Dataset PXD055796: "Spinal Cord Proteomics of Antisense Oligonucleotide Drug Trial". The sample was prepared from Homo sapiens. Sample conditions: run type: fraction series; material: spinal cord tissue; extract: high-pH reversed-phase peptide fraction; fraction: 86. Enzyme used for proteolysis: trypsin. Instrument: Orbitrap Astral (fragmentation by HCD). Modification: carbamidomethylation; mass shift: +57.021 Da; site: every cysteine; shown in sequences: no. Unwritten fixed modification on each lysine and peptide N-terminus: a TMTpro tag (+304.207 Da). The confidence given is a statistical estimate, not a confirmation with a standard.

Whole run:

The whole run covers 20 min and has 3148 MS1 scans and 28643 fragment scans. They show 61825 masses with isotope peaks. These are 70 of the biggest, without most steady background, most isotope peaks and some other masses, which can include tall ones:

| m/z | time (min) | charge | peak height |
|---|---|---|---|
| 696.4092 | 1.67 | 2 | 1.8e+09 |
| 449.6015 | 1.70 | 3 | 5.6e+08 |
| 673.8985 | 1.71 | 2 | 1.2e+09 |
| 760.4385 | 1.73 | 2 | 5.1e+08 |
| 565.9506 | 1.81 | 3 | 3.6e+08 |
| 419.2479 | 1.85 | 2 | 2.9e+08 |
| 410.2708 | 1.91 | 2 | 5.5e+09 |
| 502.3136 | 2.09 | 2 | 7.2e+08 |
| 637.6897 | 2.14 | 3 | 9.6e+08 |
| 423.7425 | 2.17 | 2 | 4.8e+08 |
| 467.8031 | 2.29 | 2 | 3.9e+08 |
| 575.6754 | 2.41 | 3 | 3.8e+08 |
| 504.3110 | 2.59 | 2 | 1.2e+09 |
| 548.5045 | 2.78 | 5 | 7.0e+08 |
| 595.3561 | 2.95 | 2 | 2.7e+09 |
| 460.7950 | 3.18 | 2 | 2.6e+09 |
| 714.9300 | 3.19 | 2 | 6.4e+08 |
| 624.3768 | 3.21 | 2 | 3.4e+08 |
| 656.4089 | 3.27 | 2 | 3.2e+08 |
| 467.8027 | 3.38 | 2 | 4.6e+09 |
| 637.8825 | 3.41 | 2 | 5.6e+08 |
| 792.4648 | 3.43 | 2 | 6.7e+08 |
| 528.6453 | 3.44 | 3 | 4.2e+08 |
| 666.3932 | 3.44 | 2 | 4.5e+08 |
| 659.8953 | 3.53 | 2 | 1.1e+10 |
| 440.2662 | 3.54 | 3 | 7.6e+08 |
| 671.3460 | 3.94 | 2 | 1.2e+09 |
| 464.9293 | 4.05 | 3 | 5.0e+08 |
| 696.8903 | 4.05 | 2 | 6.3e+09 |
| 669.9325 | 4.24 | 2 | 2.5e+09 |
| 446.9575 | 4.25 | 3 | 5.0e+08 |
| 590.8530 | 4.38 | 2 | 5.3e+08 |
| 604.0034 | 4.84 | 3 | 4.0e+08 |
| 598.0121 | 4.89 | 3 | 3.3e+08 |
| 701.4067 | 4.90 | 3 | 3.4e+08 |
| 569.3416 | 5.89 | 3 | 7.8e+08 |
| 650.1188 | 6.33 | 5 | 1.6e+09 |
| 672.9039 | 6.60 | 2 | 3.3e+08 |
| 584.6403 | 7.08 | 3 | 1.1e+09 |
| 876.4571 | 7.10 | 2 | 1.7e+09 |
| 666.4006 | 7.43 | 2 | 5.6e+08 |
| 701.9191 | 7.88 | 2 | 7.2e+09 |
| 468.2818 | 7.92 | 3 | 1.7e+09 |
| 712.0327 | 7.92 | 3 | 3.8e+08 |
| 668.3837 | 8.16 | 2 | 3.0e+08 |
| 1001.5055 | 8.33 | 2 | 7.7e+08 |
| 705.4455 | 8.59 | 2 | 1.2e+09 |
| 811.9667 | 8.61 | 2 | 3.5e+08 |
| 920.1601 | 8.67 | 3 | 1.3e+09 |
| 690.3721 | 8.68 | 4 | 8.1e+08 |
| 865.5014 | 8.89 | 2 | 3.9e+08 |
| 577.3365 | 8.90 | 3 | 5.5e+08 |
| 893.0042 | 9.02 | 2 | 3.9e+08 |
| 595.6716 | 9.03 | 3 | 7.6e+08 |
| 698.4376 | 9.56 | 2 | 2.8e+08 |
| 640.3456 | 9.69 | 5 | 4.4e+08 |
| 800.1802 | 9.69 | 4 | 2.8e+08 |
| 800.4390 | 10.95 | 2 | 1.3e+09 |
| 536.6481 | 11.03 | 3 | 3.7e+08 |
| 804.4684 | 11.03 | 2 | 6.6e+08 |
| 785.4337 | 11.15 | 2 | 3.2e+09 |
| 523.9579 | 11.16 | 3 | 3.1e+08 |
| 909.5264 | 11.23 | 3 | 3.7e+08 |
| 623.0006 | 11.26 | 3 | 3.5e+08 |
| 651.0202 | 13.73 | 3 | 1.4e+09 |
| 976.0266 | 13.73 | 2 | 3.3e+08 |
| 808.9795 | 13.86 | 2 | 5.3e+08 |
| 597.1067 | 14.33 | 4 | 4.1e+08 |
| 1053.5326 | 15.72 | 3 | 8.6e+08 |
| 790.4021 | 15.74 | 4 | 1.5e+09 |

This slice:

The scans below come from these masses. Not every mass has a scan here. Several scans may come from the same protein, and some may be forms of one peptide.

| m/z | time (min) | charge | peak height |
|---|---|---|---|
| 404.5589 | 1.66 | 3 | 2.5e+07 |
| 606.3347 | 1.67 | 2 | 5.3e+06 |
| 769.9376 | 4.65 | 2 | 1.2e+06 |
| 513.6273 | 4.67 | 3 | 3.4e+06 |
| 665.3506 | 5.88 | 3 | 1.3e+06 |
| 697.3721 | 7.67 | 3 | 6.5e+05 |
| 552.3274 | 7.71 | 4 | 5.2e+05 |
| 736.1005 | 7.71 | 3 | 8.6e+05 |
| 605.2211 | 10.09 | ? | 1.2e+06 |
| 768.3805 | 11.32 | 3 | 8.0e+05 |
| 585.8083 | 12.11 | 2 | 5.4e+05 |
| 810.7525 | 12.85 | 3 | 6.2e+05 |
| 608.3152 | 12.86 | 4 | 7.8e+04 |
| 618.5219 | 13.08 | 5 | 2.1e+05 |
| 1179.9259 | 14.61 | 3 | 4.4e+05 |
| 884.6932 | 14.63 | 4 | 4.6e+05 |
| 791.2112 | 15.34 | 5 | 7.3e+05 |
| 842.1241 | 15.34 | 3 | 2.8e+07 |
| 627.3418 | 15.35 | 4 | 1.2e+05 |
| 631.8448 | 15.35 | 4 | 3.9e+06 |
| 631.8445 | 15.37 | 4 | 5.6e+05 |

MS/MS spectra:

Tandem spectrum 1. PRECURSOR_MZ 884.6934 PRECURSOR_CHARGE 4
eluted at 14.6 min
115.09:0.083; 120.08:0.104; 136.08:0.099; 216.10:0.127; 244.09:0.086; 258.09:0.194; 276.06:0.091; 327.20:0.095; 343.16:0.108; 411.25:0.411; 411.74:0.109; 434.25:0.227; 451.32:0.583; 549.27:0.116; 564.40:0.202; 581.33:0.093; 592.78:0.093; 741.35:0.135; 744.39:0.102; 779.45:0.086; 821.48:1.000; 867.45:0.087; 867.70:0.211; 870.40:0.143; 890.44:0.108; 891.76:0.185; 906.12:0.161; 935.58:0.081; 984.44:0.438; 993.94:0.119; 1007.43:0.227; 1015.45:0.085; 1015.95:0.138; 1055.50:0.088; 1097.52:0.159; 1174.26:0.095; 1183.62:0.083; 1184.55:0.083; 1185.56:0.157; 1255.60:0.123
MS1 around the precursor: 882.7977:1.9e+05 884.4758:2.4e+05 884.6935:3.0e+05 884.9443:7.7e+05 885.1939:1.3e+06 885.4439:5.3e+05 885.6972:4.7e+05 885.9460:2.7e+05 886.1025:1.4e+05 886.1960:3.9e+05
ID: EFCENLSADCREN[+0.9840]VIMSQILPCIK
Probability: 80%
Alternative assignments: EFCENLSADCRENVIMSQ[+0.9840]ILPCIK (prob. 5%)
Peak assignments (first sequence): 821.48 [y4], 451.32 [y1], 984.44 [b5], 411.25 [y4^2], 434.25 [b1], 564.40 [y2], 258.09 [int PC], 1097.52 [b6], 870.40 [b4], 1015.95 [b14^2 13C], 741.35 [b3], 216.10 [int SQ], 1255.60 [b8], 120.08 [Imm-F], 581.33 [b2], 276.06 [int DC], 244.09 [int EN], 1015.45 [b14^2], 1184.55 [b7]

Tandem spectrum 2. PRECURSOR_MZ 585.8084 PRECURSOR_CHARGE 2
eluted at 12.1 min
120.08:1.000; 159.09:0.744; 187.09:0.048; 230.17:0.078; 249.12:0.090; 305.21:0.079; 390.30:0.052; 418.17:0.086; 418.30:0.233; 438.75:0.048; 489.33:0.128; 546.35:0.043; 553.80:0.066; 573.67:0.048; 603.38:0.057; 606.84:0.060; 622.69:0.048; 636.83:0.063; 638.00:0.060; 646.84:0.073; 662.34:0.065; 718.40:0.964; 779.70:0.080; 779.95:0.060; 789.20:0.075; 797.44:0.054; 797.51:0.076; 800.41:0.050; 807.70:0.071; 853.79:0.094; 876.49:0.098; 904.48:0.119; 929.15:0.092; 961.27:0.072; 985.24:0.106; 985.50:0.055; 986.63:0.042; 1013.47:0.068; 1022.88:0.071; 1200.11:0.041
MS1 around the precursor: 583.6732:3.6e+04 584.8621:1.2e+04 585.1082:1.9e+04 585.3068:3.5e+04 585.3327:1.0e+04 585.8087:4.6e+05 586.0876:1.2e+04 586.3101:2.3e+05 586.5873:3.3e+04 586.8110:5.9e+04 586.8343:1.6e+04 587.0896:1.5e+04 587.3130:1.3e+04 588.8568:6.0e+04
ID: LAGGDWFT
Probability: 98%
Peak assignments: 120.08 [Imm-F], 718.40 [b5], 159.09 [Imm-W], 418.30 [b1], 489.33 [b2], 904.48 [b6], 876.49 [a6], 249.12 [y2-H2O], 305.21 [whole tag], 603.38 [b4], 390.30 [a1], 546.35 [b3]

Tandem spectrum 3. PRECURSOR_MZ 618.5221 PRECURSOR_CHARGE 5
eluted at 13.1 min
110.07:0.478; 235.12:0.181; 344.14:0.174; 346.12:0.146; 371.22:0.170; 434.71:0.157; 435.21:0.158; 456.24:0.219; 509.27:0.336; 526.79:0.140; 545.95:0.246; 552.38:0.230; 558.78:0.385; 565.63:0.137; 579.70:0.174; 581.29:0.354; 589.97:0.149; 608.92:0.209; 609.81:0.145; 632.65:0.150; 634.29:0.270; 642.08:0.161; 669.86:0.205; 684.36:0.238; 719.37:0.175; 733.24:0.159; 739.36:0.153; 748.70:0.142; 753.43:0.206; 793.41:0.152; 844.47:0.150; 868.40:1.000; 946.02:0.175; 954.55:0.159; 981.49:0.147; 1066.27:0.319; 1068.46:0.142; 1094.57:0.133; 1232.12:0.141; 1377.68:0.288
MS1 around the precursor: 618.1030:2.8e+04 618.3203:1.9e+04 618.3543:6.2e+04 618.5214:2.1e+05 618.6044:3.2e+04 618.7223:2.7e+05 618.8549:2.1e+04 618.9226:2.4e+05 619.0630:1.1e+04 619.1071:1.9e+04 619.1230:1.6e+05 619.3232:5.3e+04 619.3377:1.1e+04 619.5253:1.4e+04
ID: M[+15.9949]EIVDHALHALTDEVIIPHSGWER
Probability: 90%
Peak assignments: 868.40 [y7], 110.07 [Imm-H], 558.78 [b7^2], 581.29 [b2], 634.29 [y5], 456.24 [b9^3], 719.37 [b10^2], 344.14 [int DEV], 435.21 [y7^2 13C], 434.71 [y7^2], 632.65 [b14^3], 844.47 [b5-CH4SO], 981.49 [y8], 346.12 [int TDE], 1094.57 [y9]

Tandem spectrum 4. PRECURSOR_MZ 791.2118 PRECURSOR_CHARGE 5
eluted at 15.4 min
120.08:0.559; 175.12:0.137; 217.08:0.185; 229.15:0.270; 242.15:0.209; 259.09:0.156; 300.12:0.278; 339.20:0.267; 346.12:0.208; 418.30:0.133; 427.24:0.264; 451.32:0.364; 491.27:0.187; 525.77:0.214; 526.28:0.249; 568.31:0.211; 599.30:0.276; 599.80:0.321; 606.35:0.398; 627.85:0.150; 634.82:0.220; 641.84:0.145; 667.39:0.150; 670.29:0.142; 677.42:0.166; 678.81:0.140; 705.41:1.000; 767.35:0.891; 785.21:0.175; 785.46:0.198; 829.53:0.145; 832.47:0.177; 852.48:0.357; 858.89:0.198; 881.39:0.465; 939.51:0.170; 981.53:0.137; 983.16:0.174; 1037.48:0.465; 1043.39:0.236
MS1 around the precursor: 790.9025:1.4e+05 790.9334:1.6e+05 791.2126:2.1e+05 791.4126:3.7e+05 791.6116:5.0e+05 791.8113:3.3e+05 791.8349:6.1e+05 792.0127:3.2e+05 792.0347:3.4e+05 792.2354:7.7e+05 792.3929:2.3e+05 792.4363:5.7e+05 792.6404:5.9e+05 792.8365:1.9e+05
ID: TEAVFSEEALIQVPSDIPLQSAATLGVNPCTAYR
Probability: 90%
Peak assignments: 705.41 [b4], 767.35 [y6], 120.08 [Imm-F], 881.39 [y7], 1037.48 [y9], 606.35 [b3], 852.48 [b5], 300.12 [int PSD], 339.20 [int PLQ], 568.31 [int PLQSAA], 242.15 [int IQ], 346.12 [int SEE], 217.08 [int SE], 939.51 [b6], 259.09 [int EE], 670.29 [y5], 175.12 [y1]

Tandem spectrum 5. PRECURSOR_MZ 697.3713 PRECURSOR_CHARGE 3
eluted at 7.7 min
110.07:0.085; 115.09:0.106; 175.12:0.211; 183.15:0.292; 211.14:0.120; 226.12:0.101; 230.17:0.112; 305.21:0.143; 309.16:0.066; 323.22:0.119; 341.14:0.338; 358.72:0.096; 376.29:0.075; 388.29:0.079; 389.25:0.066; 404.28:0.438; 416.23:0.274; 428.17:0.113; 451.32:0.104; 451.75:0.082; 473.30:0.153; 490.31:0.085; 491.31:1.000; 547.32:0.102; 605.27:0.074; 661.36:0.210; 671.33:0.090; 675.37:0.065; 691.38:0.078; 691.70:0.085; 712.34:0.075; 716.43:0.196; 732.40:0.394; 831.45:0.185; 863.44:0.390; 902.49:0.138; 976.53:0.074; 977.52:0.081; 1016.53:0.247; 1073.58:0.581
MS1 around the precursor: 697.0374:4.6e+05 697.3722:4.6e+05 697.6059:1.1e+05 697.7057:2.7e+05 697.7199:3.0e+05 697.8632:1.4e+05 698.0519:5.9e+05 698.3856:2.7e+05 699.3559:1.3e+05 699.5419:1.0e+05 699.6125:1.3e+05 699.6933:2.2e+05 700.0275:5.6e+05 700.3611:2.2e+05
ID: VSPQDANPLMANGTLTR with an M+1 precursor
Probability: 99%
Peak assignments: 491.31 [b2], 1073.58 [y10], 404.28 [b1], 732.40 [y7], 863.44 [y8], 341.14 [int PQD], 183.15 [int PL-CO], 1016.53 [b7], 175.12 [y1], 661.36 [y6], 716.43 [b4], 831.45 [b5], 473.30 [b2-H2O], 305.21 [whole tag], 902.49 [b6], 211.14 [int PL], 547.32 [y5], 226.12 [int PQ], 376.29 [a1], 976.53 [y9], 389.25 [y3]

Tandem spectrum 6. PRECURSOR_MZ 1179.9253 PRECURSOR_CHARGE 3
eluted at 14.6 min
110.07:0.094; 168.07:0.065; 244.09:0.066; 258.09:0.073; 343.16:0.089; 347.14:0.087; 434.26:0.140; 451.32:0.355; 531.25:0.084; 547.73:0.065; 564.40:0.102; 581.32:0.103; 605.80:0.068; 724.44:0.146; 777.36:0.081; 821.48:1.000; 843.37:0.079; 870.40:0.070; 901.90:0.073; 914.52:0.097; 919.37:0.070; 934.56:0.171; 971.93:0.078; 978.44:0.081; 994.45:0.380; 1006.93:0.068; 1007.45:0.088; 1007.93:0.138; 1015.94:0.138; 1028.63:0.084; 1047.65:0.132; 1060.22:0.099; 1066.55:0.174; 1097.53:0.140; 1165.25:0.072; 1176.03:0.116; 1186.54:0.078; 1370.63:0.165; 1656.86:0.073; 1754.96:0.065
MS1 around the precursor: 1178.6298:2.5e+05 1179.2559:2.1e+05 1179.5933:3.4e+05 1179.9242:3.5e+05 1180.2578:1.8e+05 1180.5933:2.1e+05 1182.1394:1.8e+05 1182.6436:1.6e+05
ID: EFCENLSADCREN[+0.9840]VIMSQILPCIK with an M+2 precursor
Probability: 50%
Alternative assignments: EFCENLSADCRENVIMSQILPCIK with an M+3 precursor (prob. 25%); EFCENLSADCRENVIMSQ[+0.9840]ILPCIK with an M+2 precursor (prob. 15%)
Either deamidation, or the instrument picked a heavier isotope.
Peak assignments (first sequence): 821.48 [y4], 451.32 [y1], 934.56 [y5], 1370.63 [b9], 724.44 [y3], 434.26 [b1], 1097.53 [b6], 1047.65 [y6], 581.32 [b2], 564.40 [y2], 347.14 [int MSQ], 258.09 [int PC], 870.40 [b4], 1006.93 [b14-NH3^2], 244.09 [int EN]

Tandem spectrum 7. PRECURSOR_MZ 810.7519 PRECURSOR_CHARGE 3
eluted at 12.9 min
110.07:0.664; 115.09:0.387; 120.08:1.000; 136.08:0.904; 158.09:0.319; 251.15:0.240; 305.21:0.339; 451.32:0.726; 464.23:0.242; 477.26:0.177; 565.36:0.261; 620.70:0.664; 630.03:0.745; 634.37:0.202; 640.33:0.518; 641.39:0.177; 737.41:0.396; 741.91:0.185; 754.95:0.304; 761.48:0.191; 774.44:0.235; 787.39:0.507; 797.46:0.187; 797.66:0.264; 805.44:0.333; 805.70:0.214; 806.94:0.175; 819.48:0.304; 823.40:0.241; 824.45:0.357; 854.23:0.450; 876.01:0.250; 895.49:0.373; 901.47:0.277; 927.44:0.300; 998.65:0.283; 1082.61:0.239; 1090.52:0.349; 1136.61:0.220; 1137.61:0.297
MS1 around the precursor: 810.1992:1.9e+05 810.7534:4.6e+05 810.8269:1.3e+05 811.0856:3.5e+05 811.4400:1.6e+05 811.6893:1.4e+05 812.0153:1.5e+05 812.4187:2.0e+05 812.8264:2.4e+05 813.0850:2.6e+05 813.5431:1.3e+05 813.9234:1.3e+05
ID: GDYFR[+0.9840]YLSEVASGDNK
Probability: 90%
Peak assignments: 120.08 [Imm-F], 136.08 [Imm-Y], 451.32 [y1], 640.33 [b3], 787.39 [b4], 737.41 [y4], 895.49 [y6], 824.45 [y5], 1090.52 [b6-NH3], 305.21 [whole tag], 927.44 [b5-NH3], 565.36 [y2], 464.23 [b5-NH3^2], 477.26 [b2]

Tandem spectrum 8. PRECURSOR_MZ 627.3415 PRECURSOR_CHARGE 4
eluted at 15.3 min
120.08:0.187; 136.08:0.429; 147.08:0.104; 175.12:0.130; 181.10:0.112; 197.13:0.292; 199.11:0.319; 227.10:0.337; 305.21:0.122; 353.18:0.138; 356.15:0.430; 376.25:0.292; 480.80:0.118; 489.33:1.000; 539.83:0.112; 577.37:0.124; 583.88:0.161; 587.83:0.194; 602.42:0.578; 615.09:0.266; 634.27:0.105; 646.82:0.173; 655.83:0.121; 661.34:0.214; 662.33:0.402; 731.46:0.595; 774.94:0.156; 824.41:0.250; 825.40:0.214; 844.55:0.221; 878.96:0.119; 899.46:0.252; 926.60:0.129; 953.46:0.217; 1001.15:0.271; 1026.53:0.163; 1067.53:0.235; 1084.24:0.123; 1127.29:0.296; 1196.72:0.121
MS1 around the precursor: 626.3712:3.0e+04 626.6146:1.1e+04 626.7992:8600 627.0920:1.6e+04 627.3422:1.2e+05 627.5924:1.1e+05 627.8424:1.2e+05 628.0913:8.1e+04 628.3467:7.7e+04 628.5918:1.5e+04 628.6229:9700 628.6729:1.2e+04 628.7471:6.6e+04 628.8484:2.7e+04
ID: ALLELQLEPEELYQT[-18.0106]FQR
Probability: 70%
Alternative assignments: ALLELQLE[-18.0106]PEELYQTFQR (prob. 5%)
Localization is not certain.
Peak assignments (first sequence): 489.33 [b2], 731.46 [b4], 602.42 [b3], 356.15 [int EPE], 136.08 [Imm-Y], 227.10 [int EP], 199.11 [int EP-CO], 376.25 [b1], 824.41 [y6], 844.55 [b5], 661.34 [y5], 120.08 [Imm-F], 646.82 [y10^2], 175.12 [y1], 305.21 [whole tag], 1196.72 [b8-H2O]

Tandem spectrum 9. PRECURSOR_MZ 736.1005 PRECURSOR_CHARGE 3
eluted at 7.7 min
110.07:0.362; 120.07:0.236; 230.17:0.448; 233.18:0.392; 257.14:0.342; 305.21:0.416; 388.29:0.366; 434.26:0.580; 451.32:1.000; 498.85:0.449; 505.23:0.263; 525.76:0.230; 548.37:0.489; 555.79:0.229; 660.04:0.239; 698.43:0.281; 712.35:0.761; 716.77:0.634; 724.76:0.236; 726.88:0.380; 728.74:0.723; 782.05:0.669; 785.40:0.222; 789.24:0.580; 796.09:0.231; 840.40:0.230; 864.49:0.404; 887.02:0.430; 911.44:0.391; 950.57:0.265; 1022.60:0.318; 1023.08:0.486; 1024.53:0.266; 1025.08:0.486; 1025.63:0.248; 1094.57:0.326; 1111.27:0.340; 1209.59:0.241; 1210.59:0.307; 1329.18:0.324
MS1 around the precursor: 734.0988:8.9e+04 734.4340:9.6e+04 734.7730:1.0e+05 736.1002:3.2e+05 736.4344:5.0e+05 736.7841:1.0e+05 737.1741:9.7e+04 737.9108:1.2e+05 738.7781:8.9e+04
ID: EYDQALADLKK
Probability: 99%
Peak assignments: 451.32 [y1], 712.35 [b3], 434.26 [b1], 498.85 [y3^2], 887.02 [y10^2], 305.21 [whole tag], 911.44 [b5], 1210.59 [b8], 1024.53 [b6], 840.40 [b4]

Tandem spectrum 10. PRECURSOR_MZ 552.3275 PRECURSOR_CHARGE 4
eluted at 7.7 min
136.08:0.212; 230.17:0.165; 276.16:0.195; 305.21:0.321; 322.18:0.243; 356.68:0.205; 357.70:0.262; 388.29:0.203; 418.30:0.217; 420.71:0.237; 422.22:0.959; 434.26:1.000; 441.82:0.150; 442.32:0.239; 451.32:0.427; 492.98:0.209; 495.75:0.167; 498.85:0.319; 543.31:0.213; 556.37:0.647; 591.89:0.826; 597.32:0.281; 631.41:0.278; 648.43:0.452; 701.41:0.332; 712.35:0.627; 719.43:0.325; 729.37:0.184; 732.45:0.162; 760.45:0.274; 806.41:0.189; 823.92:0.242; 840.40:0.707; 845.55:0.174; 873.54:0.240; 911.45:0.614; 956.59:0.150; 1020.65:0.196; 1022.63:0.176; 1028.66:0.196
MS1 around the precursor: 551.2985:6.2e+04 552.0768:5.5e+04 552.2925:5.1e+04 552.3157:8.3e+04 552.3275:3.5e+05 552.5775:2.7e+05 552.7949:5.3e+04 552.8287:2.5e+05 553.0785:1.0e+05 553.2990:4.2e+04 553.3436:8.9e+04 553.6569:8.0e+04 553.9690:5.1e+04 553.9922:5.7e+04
Same neutral mass as scan 9, in a different charge state and at about the same time. Recurring here: that scan's b1, b3, b4, b5, y1 and y3^2.
ID: EYDQALADLKK
Probability: 99%
Peak assignments: 434.26 [b1], 591.89 [y5^2], 840.40 [b4], 556.37 [y4^2], 712.35 [b3], 911.45 [b5], 648.43 [y6^2], 451.32 [y1], 305.21 [whole tag], 498.85 [y3^2], 597.32 [b2], 442.32 [y2^2], 136.08 [Imm-Y], 732.45 [int ADLK]

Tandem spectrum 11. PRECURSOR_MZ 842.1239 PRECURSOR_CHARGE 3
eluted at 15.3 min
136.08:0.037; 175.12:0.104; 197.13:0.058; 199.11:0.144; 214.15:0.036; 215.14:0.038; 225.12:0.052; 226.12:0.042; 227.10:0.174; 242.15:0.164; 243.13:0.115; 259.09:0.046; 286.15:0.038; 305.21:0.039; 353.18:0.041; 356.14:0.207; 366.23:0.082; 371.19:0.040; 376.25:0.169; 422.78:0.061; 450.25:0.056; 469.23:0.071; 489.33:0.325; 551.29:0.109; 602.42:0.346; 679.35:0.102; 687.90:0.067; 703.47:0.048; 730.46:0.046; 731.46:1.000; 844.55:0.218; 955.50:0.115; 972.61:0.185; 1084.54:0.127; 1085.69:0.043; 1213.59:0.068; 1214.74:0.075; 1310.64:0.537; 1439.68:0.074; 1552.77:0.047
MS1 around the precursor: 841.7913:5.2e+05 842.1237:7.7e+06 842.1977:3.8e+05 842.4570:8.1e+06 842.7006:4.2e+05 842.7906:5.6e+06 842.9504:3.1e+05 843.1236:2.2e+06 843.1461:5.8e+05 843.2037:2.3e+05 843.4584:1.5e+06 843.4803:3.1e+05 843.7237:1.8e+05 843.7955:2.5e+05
ID: ALLELQLEPEELYQTFQR
Probability: 99%
Peak assignments: 731.46 [b4], 1310.64 [y10], 602.42 [b3], 489.33 [b2], 844.55 [b5], 356.14 [int EPE], 972.61 [b6], 227.10 [int EP], 376.25 [b1], 242.15 [int LQ], 199.11 [int EP-CO], 1084.54 [y8], 243.13 [int LE], 955.50 [y7], 551.29 [y4], 175.12 [y1], 679.35 [y5], 1214.74 [b8], 1439.68 [y11], 469.23 [int LEPE], 1213.59 [y9], 450.25 [y3], 225.12 [int LE-H2O], 703.47 [a4], 1552.77 [y12], 259.09 [int EE], 1085.69 [b7], 353.18 [int ELQ-H2O], 371.19 [int ELQ], 305.21 [whole tag], 215.14 [int LE-CO], 286.15 [y2-NH3], 136.08 [Imm-Y], 214.15 [int LQ-CO]

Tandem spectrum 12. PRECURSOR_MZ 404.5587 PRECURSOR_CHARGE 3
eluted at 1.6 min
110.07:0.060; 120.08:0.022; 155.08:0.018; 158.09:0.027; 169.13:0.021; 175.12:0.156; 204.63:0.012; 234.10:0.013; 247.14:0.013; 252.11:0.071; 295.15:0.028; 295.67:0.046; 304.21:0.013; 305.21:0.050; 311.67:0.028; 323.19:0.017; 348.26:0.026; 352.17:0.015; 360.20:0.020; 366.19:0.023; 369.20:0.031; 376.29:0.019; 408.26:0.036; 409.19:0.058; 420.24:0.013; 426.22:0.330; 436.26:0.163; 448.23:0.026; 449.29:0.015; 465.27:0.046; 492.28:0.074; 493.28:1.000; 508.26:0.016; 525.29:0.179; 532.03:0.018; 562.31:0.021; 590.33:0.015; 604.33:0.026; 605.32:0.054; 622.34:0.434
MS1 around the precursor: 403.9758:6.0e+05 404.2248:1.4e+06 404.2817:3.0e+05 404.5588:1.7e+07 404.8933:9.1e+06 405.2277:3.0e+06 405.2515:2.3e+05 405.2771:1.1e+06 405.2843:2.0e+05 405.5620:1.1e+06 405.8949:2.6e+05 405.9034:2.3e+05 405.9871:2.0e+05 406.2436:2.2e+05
ID: MGPPVGGHR
Probability: 99%
Peak assignments: 493.28 [b2], 622.34 [y6], 426.22 [y4], 525.29 [y5], 436.26 [b1], 175.12 [y1], 252.11 [int GGH], 110.07 [Imm-H], 409.19 [y4-NH3], 605.32 [y6-NH3], 305.21 [whole tag], 408.26 [a1], 369.20 [y3], 295.15 [y2-NH3], 311.67 [y6^2], 158.09 [y1-NH3], 448.23 [int PVGGH], 360.20 [y7^2], 155.08 [int GP], 508.26 [y5-NH3], 590.33 [b3], 352.17 [y3-NH3]

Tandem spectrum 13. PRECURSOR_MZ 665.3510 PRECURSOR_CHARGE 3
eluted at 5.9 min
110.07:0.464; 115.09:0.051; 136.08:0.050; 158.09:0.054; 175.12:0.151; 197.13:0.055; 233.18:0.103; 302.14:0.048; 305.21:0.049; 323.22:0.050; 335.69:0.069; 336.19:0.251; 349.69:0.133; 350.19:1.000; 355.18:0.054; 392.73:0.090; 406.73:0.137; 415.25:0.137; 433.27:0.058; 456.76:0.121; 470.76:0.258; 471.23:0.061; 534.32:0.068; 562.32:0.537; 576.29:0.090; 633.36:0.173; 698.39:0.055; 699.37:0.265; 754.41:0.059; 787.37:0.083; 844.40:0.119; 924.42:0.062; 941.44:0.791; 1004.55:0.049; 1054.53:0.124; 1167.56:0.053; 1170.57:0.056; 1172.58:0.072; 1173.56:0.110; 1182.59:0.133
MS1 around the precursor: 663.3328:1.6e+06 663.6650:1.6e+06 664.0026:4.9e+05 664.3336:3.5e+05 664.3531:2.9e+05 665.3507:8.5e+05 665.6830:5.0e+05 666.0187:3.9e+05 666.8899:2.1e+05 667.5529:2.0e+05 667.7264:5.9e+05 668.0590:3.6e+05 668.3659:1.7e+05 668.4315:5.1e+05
ID: AGEHIQLPGGSFGYTR
Probability: 99%
Peak assignments: 350.19 [b4^2], 941.44 [y9], 562.32 [b3], 110.07 [Imm-H], 699.37 [b4], 470.76 [b6^2], 175.12 [y1], 406.73 [b5^2], 1182.59 [y11], 1054.53 [y10], 844.40 [y8], 787.37 [y7], 534.32 [a3], 924.42 [y9-NH3], 471.23 [y9^2], 433.27 [b2], 158.09 [y1-NH3], 136.08 [Imm-Y], 305.21 [whole tag]

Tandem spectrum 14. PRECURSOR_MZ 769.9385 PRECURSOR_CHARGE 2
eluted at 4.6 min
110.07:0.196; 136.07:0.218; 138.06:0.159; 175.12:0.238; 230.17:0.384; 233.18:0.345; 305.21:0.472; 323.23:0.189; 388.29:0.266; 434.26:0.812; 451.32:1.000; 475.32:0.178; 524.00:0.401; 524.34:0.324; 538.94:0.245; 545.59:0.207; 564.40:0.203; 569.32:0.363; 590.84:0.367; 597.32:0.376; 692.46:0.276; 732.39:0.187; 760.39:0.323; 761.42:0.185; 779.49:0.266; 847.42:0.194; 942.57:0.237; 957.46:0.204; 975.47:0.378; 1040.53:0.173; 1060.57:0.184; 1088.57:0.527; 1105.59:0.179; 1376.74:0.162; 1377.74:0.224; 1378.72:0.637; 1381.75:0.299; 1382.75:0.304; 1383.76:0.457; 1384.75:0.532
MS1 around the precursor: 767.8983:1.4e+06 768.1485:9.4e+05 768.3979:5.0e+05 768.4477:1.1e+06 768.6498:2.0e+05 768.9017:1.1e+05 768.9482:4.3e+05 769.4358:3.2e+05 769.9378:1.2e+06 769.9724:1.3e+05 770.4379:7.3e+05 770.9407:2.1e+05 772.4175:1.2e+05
ID: EYYSQLK
Probability: 99%
Peak assignments: 451.32 [y1], 434.26 [b1], 1088.57 [b6], 305.21 [whole tag], 975.47 [b5], 597.32 [b2], 569.32 [a2], 760.39 [b3], 692.46 [y3], 779.49 [y4], 942.57 [y5], 136.07 [Imm-Y], 957.46 [b5-H2O], 564.40 [y2], 847.42 [b4], 732.39 [a3], 761.42 [p-NH3^2]

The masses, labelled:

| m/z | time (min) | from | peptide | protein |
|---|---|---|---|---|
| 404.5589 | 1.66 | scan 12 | MGPPVGGHR | HNRNPL |
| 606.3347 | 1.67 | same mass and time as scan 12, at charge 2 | MGPPVGGHR | HNRNPL |
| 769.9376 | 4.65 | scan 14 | EYYSQLK | ALDH9A1 |
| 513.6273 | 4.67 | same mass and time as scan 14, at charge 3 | EYYSQLK | ALDH9A1 |
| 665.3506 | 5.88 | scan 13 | AGEHIQLPGGSFGYTR | ALDH9A1 |
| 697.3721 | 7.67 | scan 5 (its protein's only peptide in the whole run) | VSPQDANPLMANGTLTR with an M+1 precursor | CTNND1 (rests on one peptide) |
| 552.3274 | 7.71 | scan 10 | EYDQALADLKK | PPID |
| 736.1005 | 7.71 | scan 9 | EYDQALADLKK | PPID |
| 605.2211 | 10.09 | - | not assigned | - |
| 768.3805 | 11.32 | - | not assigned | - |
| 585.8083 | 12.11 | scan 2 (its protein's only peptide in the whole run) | LAGGDWFT | PPP2R1A (rests on one peptide) |
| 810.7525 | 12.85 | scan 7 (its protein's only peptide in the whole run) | GDYFR[+0.9840]YLSEVASGDNK | YWHAB (rests on one peptide) |
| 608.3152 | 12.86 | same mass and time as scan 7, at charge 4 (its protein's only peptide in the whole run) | GDYFR[+0.9840]YLSEVASGDNK | YWHAB (rests on one peptide) |
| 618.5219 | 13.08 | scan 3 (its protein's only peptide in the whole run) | M[+15.9949]EIVDHALHALTDEVIIPHSGWER | CTNND1 (rests on one peptide) |
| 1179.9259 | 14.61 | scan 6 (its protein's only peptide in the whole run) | EFCENLSADCREN[+0.9840]VIMSQILPCIK with an M+2 precursor (uncertain) | PPP2R1A (rests on one peptide) |
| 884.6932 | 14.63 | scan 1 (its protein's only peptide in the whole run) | EFCENLSADCREN[+0.9840]VIMSQILPCIK (uncertain) | PPP2R1A (rests on one peptide) |
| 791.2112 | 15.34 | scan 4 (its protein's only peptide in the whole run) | TEAVFSEEALIQVPSDIPLQSAATLGVNPCTAYR | MECR (rests on one peptide) |
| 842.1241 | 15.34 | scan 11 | ALLELQLEPEELYQTFQR | EEF2 |
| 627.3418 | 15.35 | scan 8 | ALLELQLEPEELYQT[-18.0106]FQR (uncertain) | EEF2, if the peptide is right |
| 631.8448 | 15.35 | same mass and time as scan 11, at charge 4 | ALLELQLEPEELYQTFQR | EEF2 |
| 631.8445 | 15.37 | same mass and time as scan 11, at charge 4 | ALLELQLEPEELYQTFQR | EEF2 |

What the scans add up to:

- Scans 1, 2 and 6: 2 peptides of Serine/threonine-protein phosphatase 2A 65 kDa regulatory subunit A alpha isoform (PPP2R1A, P30153). These scans cover residues 135-142 and 308-331 of its 589 residues.
- Scans 3 and 5: 2 peptides of Catenin delta-1 (CTNND1, O60716). These scans cover residues 46-62 and 487-510 of its 968 residues.
- Scans 13 and 14: 2 peptides of 4-trimethylaminobutyraldehyde dehydrogenase (ALDH9A1, P49189). These scans cover residues 128-143 and 475-481 of its 494 residues.